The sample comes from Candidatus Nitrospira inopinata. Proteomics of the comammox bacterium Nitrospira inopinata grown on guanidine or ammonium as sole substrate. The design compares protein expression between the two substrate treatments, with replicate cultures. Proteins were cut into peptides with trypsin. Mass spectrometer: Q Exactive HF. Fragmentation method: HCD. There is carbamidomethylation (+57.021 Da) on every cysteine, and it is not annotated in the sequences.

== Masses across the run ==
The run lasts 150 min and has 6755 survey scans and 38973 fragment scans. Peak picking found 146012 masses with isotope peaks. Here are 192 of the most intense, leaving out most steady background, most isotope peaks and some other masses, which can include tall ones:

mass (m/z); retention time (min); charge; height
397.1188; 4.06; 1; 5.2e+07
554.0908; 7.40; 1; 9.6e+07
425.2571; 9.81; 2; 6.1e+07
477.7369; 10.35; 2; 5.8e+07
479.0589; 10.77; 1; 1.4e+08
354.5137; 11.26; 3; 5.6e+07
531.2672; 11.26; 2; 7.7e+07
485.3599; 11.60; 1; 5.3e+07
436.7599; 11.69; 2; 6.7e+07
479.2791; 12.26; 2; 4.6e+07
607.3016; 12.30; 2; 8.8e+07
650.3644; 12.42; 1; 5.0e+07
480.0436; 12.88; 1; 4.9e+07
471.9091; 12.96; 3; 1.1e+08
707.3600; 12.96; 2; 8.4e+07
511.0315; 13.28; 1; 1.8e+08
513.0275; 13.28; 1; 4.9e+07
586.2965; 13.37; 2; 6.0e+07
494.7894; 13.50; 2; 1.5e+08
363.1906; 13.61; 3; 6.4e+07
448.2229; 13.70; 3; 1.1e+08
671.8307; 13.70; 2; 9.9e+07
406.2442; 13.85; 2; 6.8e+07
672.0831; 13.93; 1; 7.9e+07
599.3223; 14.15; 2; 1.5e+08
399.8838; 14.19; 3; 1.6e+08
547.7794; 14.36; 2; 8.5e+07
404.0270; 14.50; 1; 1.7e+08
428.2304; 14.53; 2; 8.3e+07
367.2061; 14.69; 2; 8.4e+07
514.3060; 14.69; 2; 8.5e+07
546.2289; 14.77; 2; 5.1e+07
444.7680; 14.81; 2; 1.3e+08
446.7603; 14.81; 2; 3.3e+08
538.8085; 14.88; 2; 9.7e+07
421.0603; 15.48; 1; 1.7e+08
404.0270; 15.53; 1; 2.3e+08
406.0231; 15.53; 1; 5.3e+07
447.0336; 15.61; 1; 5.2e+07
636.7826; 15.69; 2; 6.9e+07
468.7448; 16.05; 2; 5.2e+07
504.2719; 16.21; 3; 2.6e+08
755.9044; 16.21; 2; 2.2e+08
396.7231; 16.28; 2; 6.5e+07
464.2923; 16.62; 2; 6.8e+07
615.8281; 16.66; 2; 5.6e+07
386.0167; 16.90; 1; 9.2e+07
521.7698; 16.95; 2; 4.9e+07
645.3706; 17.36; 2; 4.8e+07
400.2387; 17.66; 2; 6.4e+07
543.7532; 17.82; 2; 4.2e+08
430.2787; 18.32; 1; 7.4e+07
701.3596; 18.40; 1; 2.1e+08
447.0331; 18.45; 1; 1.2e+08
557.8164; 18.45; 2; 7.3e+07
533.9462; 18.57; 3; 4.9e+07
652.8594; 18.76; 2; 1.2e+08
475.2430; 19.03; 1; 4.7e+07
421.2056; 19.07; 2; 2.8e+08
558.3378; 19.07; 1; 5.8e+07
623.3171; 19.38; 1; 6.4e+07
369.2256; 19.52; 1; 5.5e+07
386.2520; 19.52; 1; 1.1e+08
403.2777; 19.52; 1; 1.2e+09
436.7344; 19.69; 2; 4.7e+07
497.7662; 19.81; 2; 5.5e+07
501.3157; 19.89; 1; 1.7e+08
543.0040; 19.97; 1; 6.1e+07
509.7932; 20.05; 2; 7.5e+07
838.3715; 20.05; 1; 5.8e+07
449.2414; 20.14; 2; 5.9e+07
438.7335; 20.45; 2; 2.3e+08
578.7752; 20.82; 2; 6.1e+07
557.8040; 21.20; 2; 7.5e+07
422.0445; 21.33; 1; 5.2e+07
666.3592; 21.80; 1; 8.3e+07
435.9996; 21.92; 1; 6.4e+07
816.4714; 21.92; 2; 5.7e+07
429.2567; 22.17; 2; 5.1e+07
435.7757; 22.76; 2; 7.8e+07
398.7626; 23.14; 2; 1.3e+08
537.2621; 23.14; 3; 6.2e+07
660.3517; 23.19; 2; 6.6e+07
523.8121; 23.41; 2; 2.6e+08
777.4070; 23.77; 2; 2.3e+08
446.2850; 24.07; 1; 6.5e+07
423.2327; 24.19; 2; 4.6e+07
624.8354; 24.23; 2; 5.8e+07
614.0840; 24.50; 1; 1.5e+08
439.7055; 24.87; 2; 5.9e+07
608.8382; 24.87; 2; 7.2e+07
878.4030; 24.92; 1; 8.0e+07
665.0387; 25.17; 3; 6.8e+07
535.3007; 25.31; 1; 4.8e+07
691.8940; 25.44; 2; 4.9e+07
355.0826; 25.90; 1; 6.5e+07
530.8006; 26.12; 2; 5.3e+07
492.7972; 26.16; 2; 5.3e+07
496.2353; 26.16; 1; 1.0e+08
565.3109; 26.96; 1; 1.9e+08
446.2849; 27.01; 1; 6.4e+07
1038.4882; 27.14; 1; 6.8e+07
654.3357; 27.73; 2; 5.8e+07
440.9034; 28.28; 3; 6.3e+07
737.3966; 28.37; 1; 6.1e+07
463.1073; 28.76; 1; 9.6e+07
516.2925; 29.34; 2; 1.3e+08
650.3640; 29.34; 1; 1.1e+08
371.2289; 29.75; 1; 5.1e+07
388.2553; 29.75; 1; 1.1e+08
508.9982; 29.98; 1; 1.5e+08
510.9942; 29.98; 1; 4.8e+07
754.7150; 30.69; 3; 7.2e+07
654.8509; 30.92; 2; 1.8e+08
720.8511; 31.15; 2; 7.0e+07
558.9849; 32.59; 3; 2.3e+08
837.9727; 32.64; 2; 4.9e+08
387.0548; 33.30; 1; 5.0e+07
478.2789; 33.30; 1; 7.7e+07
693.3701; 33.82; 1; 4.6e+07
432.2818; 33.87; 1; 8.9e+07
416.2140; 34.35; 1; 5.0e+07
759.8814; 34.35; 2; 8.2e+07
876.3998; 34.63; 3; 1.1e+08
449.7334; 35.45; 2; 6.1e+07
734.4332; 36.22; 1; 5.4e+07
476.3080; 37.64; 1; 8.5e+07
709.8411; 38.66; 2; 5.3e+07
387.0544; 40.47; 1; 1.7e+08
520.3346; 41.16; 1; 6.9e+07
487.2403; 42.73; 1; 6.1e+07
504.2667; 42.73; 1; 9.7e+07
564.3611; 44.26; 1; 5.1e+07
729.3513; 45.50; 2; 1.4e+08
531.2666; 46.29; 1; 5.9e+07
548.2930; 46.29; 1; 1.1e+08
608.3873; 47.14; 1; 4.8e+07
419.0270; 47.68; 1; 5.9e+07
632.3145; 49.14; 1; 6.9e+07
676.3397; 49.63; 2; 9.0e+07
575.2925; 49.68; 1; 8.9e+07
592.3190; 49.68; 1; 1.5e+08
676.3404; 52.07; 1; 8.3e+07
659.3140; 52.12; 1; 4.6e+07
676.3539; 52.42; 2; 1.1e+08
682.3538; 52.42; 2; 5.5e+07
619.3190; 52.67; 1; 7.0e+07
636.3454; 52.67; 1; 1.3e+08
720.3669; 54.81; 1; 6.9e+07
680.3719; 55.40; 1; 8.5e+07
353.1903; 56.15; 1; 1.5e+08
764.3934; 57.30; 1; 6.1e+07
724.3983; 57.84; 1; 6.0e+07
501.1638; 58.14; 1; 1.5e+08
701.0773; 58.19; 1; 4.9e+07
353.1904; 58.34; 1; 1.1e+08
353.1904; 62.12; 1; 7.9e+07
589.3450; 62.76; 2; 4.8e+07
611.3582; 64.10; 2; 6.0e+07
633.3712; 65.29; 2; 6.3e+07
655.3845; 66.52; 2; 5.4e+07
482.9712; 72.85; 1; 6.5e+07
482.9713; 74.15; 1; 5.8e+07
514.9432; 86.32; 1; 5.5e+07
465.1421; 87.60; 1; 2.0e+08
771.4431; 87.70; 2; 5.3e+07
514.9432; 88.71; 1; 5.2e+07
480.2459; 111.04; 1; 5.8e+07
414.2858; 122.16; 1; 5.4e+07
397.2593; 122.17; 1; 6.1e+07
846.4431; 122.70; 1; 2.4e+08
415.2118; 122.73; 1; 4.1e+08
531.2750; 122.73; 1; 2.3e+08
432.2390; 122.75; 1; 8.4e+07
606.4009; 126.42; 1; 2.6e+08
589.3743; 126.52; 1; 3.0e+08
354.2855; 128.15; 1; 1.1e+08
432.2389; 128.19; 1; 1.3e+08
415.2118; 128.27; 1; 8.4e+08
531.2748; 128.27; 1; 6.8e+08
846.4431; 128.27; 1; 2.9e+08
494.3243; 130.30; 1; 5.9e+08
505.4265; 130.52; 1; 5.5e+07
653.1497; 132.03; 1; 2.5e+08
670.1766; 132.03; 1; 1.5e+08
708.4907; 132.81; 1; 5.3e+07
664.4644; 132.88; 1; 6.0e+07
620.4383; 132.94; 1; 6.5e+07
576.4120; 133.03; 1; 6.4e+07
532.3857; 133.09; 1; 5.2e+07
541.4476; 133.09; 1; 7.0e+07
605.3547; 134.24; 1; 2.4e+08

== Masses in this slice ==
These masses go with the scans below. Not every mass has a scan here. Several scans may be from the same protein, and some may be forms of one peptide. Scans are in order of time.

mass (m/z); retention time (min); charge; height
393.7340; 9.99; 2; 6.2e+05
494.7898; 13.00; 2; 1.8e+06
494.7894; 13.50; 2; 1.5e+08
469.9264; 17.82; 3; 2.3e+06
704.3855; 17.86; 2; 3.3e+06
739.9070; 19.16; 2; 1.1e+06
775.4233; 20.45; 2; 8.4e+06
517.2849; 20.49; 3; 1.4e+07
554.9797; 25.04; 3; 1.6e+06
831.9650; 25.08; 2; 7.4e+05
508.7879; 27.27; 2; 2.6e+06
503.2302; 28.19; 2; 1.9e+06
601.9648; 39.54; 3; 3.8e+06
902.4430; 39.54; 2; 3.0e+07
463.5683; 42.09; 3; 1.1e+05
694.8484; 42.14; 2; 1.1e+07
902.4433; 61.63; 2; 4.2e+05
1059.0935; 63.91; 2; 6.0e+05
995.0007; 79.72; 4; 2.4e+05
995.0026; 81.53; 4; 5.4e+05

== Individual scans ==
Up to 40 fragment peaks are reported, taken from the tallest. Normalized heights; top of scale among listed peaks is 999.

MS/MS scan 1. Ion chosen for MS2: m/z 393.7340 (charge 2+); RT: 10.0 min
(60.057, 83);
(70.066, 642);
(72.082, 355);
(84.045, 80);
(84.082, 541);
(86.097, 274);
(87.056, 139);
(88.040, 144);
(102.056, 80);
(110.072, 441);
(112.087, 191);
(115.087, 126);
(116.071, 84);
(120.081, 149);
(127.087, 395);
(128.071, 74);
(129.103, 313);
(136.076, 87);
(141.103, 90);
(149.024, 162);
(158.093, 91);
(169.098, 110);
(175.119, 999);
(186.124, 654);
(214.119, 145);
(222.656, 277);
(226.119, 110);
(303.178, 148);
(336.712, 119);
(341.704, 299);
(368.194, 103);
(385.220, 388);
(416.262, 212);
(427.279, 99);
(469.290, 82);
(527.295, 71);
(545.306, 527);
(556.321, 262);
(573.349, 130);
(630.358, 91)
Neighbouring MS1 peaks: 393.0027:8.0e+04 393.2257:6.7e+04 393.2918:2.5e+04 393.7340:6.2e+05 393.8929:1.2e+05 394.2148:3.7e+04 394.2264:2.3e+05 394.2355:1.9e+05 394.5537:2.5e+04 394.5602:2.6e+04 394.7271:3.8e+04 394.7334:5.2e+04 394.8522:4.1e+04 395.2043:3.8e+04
Peptide call: AAAEIRR (65%); or other (35%)
Protein: histidine kinase (NITINOP_3386, A0A0S4KW52, Candidatus Nitrospira), if the peptide is right
Marked peaks: {"175.119": "y1", "186.124": "a3", "385.220": "p-NH3^2", "86.097": "L/I immonium", "556.321": "y4-NH3", "112.087": "R-NH3 immonium", "214.119": "b3", "573.349": "y4", "115.087": "a2", "427.279": "y3-NH3", "158.093": "y1-NH3", "102.056": "E immonium", "84.045": "E-H2O immonium"}

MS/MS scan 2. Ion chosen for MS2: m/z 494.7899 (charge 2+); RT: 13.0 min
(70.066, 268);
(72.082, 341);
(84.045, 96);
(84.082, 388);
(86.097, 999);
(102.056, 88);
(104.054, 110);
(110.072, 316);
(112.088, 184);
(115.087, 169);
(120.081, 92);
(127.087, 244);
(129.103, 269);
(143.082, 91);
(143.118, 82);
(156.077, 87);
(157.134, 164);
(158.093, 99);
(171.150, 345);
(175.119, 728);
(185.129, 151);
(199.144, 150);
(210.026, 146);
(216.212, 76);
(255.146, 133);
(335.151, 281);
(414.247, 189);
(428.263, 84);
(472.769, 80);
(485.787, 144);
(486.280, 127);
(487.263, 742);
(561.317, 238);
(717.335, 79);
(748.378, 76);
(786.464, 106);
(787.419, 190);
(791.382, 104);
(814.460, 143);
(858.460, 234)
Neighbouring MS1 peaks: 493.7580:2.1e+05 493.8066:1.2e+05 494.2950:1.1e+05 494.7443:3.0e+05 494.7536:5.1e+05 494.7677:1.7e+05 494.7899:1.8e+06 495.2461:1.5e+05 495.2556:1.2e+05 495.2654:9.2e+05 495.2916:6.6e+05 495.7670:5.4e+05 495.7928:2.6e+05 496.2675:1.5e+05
Peptide call: IASRFPAAR (80%); or other (20%)
Protein: YCII-related domain-containing protein (NITINOP_1533, A0A0S4KPZ8, Candidatus Nitrospira), if the peptide is right
Marked peaks: {"86.097": "L/I immonium", "175.119": "y1", "70.066": "P immonium", "561.317": "y5", "858.460": "y8-NH3", "787.419": "y7-NH3", "414.247": "y4", "112.088": "R-NH3 immonium", "115.087": "internal-AA-CO", "157.134": "a2", "185.129": "b2", "485.787": "p-H2O^2", "814.460": "b8", "486.280": "p-NH3^2", "786.464": "a8", "158.093": "y1-NH3", "120.081": "F immonium", "143.082": "internal-AA", "428.263": "b4"}

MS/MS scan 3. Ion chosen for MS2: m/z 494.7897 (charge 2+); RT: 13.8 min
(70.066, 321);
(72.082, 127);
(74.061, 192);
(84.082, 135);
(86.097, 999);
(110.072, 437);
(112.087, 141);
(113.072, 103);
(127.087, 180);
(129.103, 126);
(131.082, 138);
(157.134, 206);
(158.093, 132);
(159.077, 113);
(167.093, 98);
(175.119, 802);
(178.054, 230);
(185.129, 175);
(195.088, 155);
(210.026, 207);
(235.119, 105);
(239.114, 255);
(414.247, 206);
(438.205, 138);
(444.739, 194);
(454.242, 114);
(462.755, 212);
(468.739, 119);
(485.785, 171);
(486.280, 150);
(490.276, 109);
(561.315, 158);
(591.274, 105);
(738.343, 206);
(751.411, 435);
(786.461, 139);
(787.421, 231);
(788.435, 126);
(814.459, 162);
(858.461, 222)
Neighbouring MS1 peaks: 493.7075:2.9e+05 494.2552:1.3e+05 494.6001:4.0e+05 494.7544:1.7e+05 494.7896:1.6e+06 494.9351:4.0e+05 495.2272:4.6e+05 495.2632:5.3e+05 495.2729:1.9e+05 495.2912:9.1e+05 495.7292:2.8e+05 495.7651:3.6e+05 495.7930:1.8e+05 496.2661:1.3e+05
Peptide call: IASRFPAAR (80%); or other (20%)
Protein: YCII-related domain-containing protein (NITINOP_1533, A0A0S4KPZ8, Candidatus Nitrospira), if the peptide is right
Marked peaks: {"86.097": "L/I immonium", "175.119": "y1", "70.066": "P immonium", "787.421": "y7-NH3", "858.461": "y8-NH3", "157.134": "a2", "414.247": "y4", "185.129": "b2", "485.785": "p-H2O^2", "814.459": "b8", "561.315": "y5", "486.280": "p-NH3^2", "112.087": "R-NH3 immonium", "786.461": "a8", "131.082": "internal-AS-CO", "158.093": "y1-NH3", "159.077": "internal-AS"}

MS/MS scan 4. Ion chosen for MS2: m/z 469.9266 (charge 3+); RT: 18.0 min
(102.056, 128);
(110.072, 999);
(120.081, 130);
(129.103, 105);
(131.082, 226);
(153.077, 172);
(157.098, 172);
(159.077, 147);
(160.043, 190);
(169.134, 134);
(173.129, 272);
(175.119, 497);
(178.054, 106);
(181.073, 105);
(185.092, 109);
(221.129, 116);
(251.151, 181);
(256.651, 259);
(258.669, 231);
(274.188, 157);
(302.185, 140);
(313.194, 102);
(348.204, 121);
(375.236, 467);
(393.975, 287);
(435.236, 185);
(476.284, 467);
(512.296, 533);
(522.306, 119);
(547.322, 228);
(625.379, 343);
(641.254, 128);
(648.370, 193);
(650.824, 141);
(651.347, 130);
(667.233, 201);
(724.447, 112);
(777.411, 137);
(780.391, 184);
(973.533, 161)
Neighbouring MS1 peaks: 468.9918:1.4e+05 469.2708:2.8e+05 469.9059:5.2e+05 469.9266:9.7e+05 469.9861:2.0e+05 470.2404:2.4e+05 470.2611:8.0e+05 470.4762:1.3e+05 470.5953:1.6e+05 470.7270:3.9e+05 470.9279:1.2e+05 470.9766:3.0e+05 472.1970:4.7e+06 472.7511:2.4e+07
Peptide call: SPLHPVETATTVR (99%)
Protein: YCII-related domain-containing protein (NITINOP_1533, A0A0S4KPZ8, Candidatus Nitrospira)
Marked peaks: {"110.072": "H immonium", "175.119": "y1", "375.236": "y3", "476.284": "y4", "547.322": "y5", "648.370": "y6", "435.236": "b4", "251.151": "internal-LH", "157.098": "a2", "973.533": "y9", "274.188": "y2", "777.411": "y7", "102.056": "E immonium", "348.204": "internal-PLH", "185.092": "b2"}

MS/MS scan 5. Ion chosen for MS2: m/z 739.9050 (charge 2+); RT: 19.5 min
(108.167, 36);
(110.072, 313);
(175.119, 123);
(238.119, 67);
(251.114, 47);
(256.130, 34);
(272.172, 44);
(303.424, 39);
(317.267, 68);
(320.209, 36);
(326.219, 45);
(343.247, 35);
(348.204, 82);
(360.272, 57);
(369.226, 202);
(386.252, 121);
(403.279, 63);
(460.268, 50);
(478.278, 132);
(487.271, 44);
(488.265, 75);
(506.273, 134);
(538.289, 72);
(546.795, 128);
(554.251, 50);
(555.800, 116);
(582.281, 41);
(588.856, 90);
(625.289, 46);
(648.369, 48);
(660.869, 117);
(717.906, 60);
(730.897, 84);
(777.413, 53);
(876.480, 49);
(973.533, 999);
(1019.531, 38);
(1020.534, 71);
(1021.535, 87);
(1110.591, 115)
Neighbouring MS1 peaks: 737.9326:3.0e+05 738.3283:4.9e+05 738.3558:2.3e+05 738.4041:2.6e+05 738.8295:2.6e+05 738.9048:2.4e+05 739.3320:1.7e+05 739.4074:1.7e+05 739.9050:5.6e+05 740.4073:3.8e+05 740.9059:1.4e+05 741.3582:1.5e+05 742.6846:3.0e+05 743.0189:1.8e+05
Compared with scan 4, this peptide measures about 71.04 Da heavier. Shared peaks include scan 4's y1, y6, y7 and y9. Shifted by that mass: scan 4's b2 to 256.130 (b3 here), b4 to 506.273 (b5 here).
Peptide call: ASPLHPVETATTVR (99%)
Protein: YCII-related domain-containing protein (NITINOP_1533, A0A0S4KPZ8, Candidatus Nitrospira)
Marked peaks: {"973.533": "y9", "110.072": "H immonium", "506.273": "b5", "478.278": "a5", "546.795": "y10-H2O^2", "175.119": "y1", "660.869": "y12^2", "555.800": "y10^2", "1110.591": "y10", "730.897": "p-H2O^2", "348.204": "internal-PLH", "488.265": "b5-H2O", "238.119": "b3-H2O", "777.413": "y7", "876.480": "y8", "648.369": "y6", "487.271": "y9^2", "256.130": "b3"}

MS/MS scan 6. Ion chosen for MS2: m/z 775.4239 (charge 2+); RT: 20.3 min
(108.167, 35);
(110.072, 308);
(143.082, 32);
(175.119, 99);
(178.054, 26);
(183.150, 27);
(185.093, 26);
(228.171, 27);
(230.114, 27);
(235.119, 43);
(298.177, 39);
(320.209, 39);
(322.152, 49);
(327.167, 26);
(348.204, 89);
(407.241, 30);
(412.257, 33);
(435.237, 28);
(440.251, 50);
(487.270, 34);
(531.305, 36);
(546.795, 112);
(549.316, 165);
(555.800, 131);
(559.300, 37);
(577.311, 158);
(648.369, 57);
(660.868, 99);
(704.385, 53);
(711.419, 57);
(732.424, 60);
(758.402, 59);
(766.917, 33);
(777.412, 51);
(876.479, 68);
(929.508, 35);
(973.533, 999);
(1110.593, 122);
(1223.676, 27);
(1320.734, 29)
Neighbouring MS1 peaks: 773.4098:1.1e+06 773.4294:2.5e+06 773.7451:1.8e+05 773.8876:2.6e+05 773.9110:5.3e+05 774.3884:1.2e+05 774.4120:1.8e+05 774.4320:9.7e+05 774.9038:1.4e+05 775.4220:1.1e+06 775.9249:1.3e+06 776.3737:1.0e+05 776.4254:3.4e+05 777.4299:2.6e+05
Against scan 5, the neutral mass is about 71.04 Da heavier. The peaks in common include scan 5's y6, y7, y8, y9, y9^2, y10, y10^2 and y12^2. Shifted by that mass: scan 5's b3 to 327.167 (b4 here), b5 to 577.311 (b6 here).
Peptide call: AASPLHPVETATTVR (99%)
Protein: YCII-related domain-containing protein (NITINOP_1533, A0A0S4KPZ8, Candidatus Nitrospira)
Marked peaks: {"973.533": "y9", "110.072": "H immonium", "549.316": "a6", "577.311": "b6", "555.800": "y10^2", "1110.593": "y10", "546.795": "y10-H2O^2", "175.119": "y1", "660.868": "y12^2", "348.204": "internal-PLH", "876.479": "y8", "648.369": "y6", "704.385": "y13^2", "777.412": "y7", "440.251": "b5", "235.119": "internal-HP", "298.177": "internal-SPL", "559.300": "b6-H2O", "487.270": "y9^2", "412.257": "a5", "143.082": "b2", "1320.734": "y12", "435.237": "internal-SPLH", "1223.676": "y11", "230.114": "b3", "185.093": "internal-SP", "327.167": "b4"}

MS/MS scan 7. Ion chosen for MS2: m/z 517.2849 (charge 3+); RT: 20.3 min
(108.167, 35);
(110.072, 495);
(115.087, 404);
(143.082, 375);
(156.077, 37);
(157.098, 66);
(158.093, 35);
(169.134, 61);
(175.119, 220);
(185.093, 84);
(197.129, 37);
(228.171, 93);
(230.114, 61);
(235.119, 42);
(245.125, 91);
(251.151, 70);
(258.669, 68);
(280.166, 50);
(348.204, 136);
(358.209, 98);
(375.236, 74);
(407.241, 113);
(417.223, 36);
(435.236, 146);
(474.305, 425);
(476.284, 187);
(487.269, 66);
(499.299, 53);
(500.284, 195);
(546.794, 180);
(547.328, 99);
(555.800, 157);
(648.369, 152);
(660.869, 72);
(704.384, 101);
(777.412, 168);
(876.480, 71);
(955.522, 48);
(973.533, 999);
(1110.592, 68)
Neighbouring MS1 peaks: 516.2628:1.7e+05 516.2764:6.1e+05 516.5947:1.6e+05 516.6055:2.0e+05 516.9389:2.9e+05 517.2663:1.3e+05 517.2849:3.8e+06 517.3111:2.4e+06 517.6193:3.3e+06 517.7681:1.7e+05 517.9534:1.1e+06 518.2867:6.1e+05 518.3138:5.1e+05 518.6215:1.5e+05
Same neutral mass as scan 6, at another charge and at about the same time. The peaks in common include scan 6's y7, y8, y9, y9^2, y10, y10^2, y12^2 and y13^2.
Peptide call: AASPLHPVETATTVR (99%)
Protein: YCII-related domain-containing protein (NITINOP_1533, A0A0S4KPZ8, Candidatus Nitrospira)
Marked peaks: {"973.533": "y9", "110.072": "H immonium", "115.087": "a2", "143.082": "b2", "175.119": "y1", "476.284": "y4", "546.794": "y10-H2O^2", "777.412": "y7", "555.800": "y10^2", "648.369": "y6", "435.236": "internal-SPLH", "348.204": "internal-PLH", "704.384": "y13^2", "358.209": "y3-NH3", "185.093": "internal-SP", "375.236": "y3", "660.869": "y12^2", "876.480": "y8", "251.151": "internal-LH", "1110.592": "y10", "487.269": "y9^2", "157.098": "internal-SP-CO", "230.114": "b3", "169.134": "internal-PV-CO", "955.522": "y9-H2O", "235.119": "internal-HP", "197.129": "internal-PV", "158.093": "y1-NH3"}

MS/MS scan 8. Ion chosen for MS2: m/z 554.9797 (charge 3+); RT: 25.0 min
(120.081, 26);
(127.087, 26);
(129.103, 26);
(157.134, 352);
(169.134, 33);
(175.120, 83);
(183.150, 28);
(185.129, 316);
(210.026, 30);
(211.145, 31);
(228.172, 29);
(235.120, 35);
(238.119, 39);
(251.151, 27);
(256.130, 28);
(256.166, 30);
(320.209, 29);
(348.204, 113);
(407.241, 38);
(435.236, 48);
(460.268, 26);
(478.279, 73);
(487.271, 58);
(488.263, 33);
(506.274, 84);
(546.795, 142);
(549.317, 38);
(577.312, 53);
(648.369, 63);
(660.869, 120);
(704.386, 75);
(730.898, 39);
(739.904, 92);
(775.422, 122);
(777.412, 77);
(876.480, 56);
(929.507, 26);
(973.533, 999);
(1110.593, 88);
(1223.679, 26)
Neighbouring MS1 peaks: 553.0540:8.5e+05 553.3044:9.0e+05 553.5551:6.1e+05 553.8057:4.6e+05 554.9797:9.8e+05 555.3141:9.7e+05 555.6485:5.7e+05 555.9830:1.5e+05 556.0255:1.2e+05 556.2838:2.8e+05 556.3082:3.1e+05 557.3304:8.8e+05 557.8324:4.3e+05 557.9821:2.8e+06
Against scan 6, this peptide measures about 113.08 Da heavier. The peaks in common include that scan's y7, y8, y9, y9^2, y10, y11, y12^2 and y13^2. Shifted by that mass: that scan's b2 to 256.166 (b3 here).
Peptide call: LAASPLHPVETATTVR (99%)
Protein: YCII-related domain-containing protein (NITINOP_1533, A0A0S4KPZ8, Candidatus Nitrospira)
Marked peaks: {"973.533": "y9", "157.134": "a2", "185.129": "b2", "546.795": "y10-H2O^2", "775.422": "y15^2", "660.869": "y12^2", "348.204": "internal-PLH", "739.904": "y14^2", "1110.593": "y10", "175.120": "y1", "777.412": "y7", "704.386": "y13^2", "648.369": "y6", "487.271": "y9^2", "876.480": "y8", "435.236": "internal-SPLH", "238.119": "internal-ASP-H2O", "730.898": "y14-H2O^2", "235.120": "internal-HP", "211.145": "internal-PL", "256.166": "b3", "228.172": "a3", "256.130": "internal-ASP", "183.150": "internal-PL-CO", "251.151": "internal-LH", "1223.679": "y11"}

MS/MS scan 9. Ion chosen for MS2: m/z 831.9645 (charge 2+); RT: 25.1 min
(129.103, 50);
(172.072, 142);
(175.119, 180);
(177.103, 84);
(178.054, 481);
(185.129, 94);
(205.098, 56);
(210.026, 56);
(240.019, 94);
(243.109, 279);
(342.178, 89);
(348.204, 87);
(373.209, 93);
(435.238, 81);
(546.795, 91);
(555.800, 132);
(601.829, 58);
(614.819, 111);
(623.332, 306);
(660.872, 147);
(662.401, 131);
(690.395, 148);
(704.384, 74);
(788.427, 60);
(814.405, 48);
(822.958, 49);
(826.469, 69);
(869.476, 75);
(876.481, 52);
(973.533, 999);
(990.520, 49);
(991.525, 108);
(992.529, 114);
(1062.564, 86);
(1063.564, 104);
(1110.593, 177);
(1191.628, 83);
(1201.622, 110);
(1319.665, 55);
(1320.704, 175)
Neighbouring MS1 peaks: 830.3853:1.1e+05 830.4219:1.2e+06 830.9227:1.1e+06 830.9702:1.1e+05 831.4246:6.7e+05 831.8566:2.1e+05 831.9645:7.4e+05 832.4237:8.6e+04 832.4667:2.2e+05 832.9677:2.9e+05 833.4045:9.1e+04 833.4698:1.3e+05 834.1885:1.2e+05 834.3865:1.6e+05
The same neutral mass as scan 8, at another charge and at about the same time. Recurring here: scan 8's b2, y1, y8, y9, y10, y12^2 and y13^2.
Peptide call: LAASPLHPVETATTVR (90%)
Protein: YCII-related domain-containing protein (NITINOP_1533, A0A0S4KPZ8, Candidatus Nitrospira)
Marked peaks: {"973.533": "y9", "175.119": "y1", "1110.593": "y10", "690.395": "b7", "660.872": "y12^2", "555.800": "y10^2", "662.401": "a7", "185.129": "b2", "373.209": "internal-ATTV", "546.795": "y10-H2O^2", "348.204": "internal-PLH", "435.238": "internal-SPLH", "704.384": "y13^2", "876.481": "y8", "822.958": "p-H2O^2"}

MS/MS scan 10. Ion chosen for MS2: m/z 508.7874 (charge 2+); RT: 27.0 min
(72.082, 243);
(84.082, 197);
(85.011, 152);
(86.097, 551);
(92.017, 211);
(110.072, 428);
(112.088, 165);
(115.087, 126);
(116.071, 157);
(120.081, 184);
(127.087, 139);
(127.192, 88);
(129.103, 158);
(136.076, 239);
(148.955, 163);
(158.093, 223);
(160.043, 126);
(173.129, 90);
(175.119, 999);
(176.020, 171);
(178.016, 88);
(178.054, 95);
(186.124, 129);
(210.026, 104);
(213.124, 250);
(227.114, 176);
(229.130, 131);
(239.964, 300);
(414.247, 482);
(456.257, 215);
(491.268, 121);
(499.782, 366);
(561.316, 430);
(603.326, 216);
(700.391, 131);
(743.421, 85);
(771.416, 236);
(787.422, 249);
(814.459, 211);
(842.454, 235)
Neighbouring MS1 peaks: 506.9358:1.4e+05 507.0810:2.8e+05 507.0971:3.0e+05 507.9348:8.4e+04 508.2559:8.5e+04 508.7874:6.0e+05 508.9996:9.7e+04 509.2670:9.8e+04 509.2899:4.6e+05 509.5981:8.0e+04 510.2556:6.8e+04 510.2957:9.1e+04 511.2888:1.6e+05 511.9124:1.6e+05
Peptide call: [+27.9949]-IASRFPAAR (90%)
Protein: YCII-related domain-containing protein (NITINOP_1533, A0A0S4KPZ8, Candidatus Nitrospira)
Marked peaks: {"175.119": "y1", "86.097": "L/I immonium", "414.247": "y4", "561.316": "y5", "499.782": "p-H2O^2", "213.124": "b2", "787.422": "y7-NH3", "771.416": "b7", "842.454": "b8", "158.093": "y1-NH3", "603.326": "b5", "456.257": "b4", "814.459": "a8", "120.081": "F immonium", "112.088": "R-NH3 immonium", "229.130": "y2-NH3", "743.421": "a7"}

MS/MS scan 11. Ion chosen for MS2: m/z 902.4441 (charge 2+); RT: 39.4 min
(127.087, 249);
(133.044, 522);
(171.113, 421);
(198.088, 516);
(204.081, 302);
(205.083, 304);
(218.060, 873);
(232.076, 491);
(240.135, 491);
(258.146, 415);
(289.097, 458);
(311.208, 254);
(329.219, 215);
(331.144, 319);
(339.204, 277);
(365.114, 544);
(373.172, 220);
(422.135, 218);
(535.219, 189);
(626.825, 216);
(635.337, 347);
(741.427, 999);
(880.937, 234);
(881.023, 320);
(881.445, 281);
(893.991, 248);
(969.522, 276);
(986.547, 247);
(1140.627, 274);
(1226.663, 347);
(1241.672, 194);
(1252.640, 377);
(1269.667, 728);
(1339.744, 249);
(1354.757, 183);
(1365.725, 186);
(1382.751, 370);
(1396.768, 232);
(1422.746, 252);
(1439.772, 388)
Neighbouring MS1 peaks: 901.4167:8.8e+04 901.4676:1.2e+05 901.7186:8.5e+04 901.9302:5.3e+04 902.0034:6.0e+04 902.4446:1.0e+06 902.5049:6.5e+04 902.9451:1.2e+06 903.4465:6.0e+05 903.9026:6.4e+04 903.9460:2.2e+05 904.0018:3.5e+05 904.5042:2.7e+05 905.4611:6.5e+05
Peptide call: IGSVEVRPMK[+43.0058]ELGCAD (90%)
Protein: YCII-related domain-containing protein (NITINOP_1533, A0A0S4KPZ8, Candidatus Nitrospira)
Marked peaks: {"741.427": "b7", "218.060": "internal-GC", "1269.667": "b11", "365.114": "y3", "133.044": "C(cam) immonium", "232.076": "internal-CA", "240.135": "b3-H2O", "289.097": "internal-GCA", "171.113": "b2", "258.146": "b3", "1439.772": "b13", "1252.640": "b11-NH3", "1382.751": "b12", "635.337": "b11^2", "331.144": "internal-LGC", "205.083": "y2", "204.081": "internal-CA-CO", "339.204": "b4-H2O", "969.522": "b9", "1140.627": "b10", "1422.746": "b13-NH3", "373.172": "internal-GSVE", "422.135": "y4", "626.825": "b11-NH3^2", "1241.672": "a11", "535.219": "y5", "1365.725": "b12-NH3", "1354.757": "a12"}

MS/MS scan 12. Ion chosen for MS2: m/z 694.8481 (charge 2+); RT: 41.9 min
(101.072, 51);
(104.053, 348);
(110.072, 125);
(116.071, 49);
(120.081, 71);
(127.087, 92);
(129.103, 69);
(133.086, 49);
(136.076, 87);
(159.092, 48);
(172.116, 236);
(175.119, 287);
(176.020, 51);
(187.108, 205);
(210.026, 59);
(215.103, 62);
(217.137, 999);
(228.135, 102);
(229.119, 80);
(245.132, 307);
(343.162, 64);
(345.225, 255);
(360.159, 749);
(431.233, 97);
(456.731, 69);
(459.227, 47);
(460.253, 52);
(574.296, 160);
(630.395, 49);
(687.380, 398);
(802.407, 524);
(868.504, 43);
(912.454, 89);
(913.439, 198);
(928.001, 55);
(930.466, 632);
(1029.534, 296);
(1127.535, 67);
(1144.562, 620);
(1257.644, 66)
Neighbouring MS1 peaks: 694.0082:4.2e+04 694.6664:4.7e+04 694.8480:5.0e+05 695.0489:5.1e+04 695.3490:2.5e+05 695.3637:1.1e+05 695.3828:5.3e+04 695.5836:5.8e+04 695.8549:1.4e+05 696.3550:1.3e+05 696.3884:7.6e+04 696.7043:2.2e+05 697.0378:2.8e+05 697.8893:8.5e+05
Peptide call: MLDVQDLNDAVR (99%)
Protein: YCII-related domain-containing protein (NITINOP_1533, A0A0S4KPZ8, Candidatus Nitrospira)
Marked peaks: {"217.137": "a2", "360.159": "b3", "930.466": "y8", "1144.562": "y10", "802.407": "y7", "687.380": "y6", "104.053": "M immonium", "245.132": "b2", "1029.534": "y9", "175.119": "y1", "345.225": "y3", "187.108": "internal-DV-CO", "913.439": "y8-NH3", "574.296": "y5", "228.135": "internal-VQ", "431.233": "a4", "912.454": "y8-H2O", "229.119": "internal-LD", "456.731": "y8-H2O^2", "1127.535": "y10-NH3", "1257.644": "y11", "343.162": "internal-DVQ", "215.103": "internal-DV", "460.253": "y4", "101.072": "Q immonium", "459.227": "b4"}

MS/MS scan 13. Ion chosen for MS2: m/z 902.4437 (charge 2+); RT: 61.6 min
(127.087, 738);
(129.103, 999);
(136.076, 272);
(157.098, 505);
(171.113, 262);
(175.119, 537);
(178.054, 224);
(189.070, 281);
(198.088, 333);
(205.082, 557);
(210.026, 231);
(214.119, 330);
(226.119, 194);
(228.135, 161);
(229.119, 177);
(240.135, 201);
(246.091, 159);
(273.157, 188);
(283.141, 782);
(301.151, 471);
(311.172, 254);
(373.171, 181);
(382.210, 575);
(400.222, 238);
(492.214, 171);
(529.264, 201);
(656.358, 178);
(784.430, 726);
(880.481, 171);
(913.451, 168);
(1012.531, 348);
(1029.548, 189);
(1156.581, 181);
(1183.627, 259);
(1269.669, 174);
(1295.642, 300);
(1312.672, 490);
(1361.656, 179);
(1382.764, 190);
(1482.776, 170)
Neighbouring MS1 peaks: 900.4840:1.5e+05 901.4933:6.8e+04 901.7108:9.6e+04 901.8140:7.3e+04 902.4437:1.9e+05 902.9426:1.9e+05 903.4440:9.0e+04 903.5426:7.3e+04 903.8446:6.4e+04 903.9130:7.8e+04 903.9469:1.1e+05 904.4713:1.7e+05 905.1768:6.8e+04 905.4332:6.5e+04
The same precursor as scan 11, but 22 min later. A modification may sit on another residue here, which would move the fragments between the two sites. The peaks in common include scan 11's b11, b12 and y2.
Peptide call: [+43.0058]-IGSVEVRPMKELGCAD (90%)
Protein: YCII-related domain-containing protein (NITINOP_1533, A0A0S4KPZ8, Candidatus Nitrospira)
Marked peaks: {"129.103": "a1", "283.141": "b3-H2O", "784.430": "b7", "382.210": "b4-H2O", "205.082": "y2", "157.098": "b1", "301.151": "b3", "1012.531": "b9", "214.119": "b2", "171.113": "internal-LG", "400.222": "b4", "529.264": "b5", "1382.764": "b12", "273.157": "a3", "373.171": "internal-GSVE", "229.119": "internal-VE", "1269.669": "b11"}

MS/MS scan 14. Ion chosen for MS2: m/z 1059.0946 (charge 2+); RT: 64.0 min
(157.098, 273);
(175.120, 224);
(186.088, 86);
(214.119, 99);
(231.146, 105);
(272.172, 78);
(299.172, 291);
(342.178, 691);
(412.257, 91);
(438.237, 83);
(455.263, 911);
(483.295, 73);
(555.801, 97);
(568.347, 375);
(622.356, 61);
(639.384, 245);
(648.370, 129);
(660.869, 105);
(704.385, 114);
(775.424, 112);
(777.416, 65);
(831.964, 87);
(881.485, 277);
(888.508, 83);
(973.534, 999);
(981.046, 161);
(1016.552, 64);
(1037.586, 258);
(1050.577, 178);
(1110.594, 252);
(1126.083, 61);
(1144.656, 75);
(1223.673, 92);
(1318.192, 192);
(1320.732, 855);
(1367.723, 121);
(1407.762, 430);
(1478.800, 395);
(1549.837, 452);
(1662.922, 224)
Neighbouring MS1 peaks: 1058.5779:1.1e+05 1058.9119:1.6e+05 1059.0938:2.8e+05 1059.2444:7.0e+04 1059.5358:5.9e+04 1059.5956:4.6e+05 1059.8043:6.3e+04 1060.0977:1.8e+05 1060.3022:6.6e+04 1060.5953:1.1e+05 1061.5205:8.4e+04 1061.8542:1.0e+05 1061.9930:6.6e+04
Relative to scan 8, the neutral mass is about 454.26 Da heavier. Recurring here: scan 8's y6, y7, y9, y10, y11, y12^2, y13^2 and y15^2. Moved by the same mass: scan 8's b2 to 639.384 (b6 here).
Peptide call: [+43.0058]-IGQLLAASPLHPVETATTVR (85%); or other (15%)
Protein: YCII-related domain-containing protein (NITINOP_1533, A0A0S4KPZ8, Candidatus Nitrospira)
Marked peaks: {"973.534": "y9", "455.263": "b4", "1320.732": "y12", "342.178": "b3", "1549.837": "y15", "1407.762": "y13", "1478.800": "y14", "568.347": "b5", "299.172": "internal-GQL", "157.098": "b1", "1110.594": "y10", "639.384": "b6", "1662.922": "y16", "175.120": "y1", "1050.577": "p-NH3^2", "981.046": "y19^2", "648.370": "y6", "704.385": "y13^2", "775.424": "y15^2", "660.869": "y12^2", "214.119": "b2", "555.801": "y10^2", "1223.673": "y11", "412.257": "internal-GQLL", "831.964": "y16^2", "186.088": "internal-GQ", "888.508": "y17^2", "438.237": "b4-NH3", "1144.656": "b11", "777.416": "y7", "622.356": "b6-NH3"}

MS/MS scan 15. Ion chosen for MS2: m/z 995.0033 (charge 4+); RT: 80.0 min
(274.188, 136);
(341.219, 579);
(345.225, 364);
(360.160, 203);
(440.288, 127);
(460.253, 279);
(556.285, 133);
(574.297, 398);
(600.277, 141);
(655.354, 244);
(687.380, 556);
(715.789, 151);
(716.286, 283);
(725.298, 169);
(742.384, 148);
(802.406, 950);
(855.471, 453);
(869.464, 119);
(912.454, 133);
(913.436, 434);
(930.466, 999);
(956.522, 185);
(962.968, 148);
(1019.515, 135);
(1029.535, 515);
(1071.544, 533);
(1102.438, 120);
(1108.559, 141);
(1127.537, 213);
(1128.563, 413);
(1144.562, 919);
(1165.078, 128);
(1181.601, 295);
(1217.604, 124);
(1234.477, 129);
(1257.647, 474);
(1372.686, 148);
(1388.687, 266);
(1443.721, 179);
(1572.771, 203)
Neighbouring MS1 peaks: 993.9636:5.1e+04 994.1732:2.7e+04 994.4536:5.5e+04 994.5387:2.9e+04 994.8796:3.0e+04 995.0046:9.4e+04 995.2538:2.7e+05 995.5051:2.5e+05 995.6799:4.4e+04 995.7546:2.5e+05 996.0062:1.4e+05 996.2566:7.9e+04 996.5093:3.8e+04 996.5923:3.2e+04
Peptide call: VRNGQVSITDGPFAE[+43.9898]TKEQLGGFLMLDVQDLNDAVR (20%); or VRNGQVSITDGPFAETKE[+43.9898]QLGGFLMLDVQDLNDAVR (10%); or other (70%)
Protein: YCII-related domain-containing protein (NITINOP_1533, A0A0S4KPZ8, Candidatus Nitrospira), if the peptide is right
Marked peaks, taking the likeliest candidate: {"930.466": "y8", "802.406": "y7", "1144.562": "y10", "687.380": "y6", "1029.535": "y9", "1257.647": "y11", "913.436": "y8-NH3", "574.297": "y5", "345.225": "y3", "1181.601": "y21^2", "460.253": "y4", "1388.687": "y12", "1127.537": "y10-NH3", "360.160": "internal-MLD", "742.384": "y13-H2O^2", "274.188": "y2", "556.285": "y5-H2O", "912.454": "y8-H2O", "1165.078": "b22^2"}

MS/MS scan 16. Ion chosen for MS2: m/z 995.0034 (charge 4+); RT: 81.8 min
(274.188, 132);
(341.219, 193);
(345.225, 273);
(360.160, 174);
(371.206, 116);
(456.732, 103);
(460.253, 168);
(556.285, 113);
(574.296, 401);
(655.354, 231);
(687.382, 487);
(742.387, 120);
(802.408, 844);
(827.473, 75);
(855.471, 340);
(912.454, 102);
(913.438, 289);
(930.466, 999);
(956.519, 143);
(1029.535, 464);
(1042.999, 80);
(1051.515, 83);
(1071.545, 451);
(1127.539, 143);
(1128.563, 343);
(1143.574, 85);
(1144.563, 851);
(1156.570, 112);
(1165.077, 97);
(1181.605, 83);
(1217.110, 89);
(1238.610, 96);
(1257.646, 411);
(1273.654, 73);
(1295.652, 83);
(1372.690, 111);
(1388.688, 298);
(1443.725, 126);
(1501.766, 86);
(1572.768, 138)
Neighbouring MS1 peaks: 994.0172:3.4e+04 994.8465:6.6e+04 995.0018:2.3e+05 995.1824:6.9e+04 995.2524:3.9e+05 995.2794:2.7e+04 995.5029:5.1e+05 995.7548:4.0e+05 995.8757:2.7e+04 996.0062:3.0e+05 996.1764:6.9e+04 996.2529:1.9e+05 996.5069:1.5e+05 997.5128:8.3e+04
Peptide call: VRNGQVSITDGPFAE[+43.9898]TKEQLGGFLMLDVQDLNDAVR (25%); or VRNGQVSITDGPFAETKE[+43.9898]QLGGFLMLDVQDLNDAVR (10%); or other (65%)
Protein: YCII-related domain-containing protein (NITINOP_1533, A0A0S4KPZ8, Candidatus Nitrospira), if the peptide is right
Marked peaks, taking the likeliest candidate: {"930.466": "y8", "1144.563": "y10", "802.408": "y7", "687.382": "y6", "1029.535": "y9", "1257.646": "y11", "574.296": "y5", "1388.688": "y12", "913.438": "y8-NH3", "345.225": "y3", "360.160": "internal-MLD", "460.253": "y4", "1127.539": "y10-NH3", "274.188": "y2", "742.387": "y13-H2O^2", "371.206": "b7^2", "556.285": "y5-H2O", "1156.570": "b22-NH3^2", "456.732": "y8-H2O^2", "912.454": "y8-H2O", "1165.077": "b22^2", "1238.610": "b23^2", "1501.766": "y13", "1051.515": "b19^2", "1181.605": "y21^2", "1042.999": "b19-NH3^2"}

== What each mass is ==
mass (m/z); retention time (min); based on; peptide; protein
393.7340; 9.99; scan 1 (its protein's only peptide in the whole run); AAAEIRR (uncertain); histidine kinase (A0A0S4KW52), if the peptide is right (rests on one peptide)
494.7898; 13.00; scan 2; IASRFPAAR (uncertain); YCII-related domain-containing protein (A0A0S4KPZ8), if the peptide is right
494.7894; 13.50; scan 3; IASRFPAAR (uncertain); YCII-related domain-containing protein (A0A0S4KPZ8), if the peptide is right
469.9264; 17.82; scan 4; SPLHPVETATTVR; YCII-related domain-containing protein (A0A0S4KPZ8)
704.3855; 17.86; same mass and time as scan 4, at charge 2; SPLHPVETATTVR; YCII-related domain-containing protein (A0A0S4KPZ8)
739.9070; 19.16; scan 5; ASPLHPVETATTVR; YCII-related domain-containing protein (A0A0S4KPZ8)
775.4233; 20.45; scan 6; AASPLHPVETATTVR; YCII-related domain-containing protein (A0A0S4KPZ8)
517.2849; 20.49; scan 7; AASPLHPVETATTVR; YCII-related domain-containing protein (A0A0S4KPZ8)
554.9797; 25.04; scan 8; LAASPLHPVETATTVR; YCII-related domain-containing protein (A0A0S4KPZ8)
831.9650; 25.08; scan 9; LAASPLHPVETATTVR; YCII-related domain-containing protein (A0A0S4KPZ8)
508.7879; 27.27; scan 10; [+27.9949]-IASRFPAAR; YCII-related domain-containing protein (A0A0S4KPZ8)
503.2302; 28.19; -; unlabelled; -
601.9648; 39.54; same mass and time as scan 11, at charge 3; IGSVEVRPMK[+43.0058]ELGCAD; YCII-related domain-containing protein (A0A0S4KPZ8)
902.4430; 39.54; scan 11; IGSVEVRPMK[+43.0058]ELGCAD; YCII-related domain-containing protein (A0A0S4KPZ8)
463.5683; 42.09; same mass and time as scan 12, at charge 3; MLDVQDLNDAVR; YCII-related domain-containing protein (A0A0S4KPZ8)
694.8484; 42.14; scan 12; MLDVQDLNDAVR; YCII-related domain-containing protein (A0A0S4KPZ8)
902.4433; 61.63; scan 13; [+43.0058]-IGSVEVRPMKELGCAD; YCII-related domain-containing protein (A0A0S4KPZ8)
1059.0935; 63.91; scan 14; [+43.0058]-IGQLLAASPLHPVETATTVR; YCII-related domain-containing protein (A0A0S4KPZ8)
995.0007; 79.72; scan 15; VRNGQVSITDGPFAE[+43.9898]TKEQLGGFLMLDVQDLNDAVR (only a guess); YCII-related domain-containing protein (A0A0S4KPZ8), if the peptide is right
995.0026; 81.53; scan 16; VRNGQVSITDGPFAE[+43.9898]TKEQLGGFLMLDVQDLNDAVR (only a guess); YCII-related domain-containing protein (A0A0S4KPZ8), if the peptide is right

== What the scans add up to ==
- Scans 4, 5, 6, 7, 8, 9, 10, 11, 12, 13 and 14: 8 peptides of YCII-related domain-containing protein (NITINOP_1533, A0A0S4KPZ8, Candidatus Nitrospira). These scans cover residues 39-58 and 83-119 of its 119 residues. Scans 2, 3, 15 and 16 may belong here too.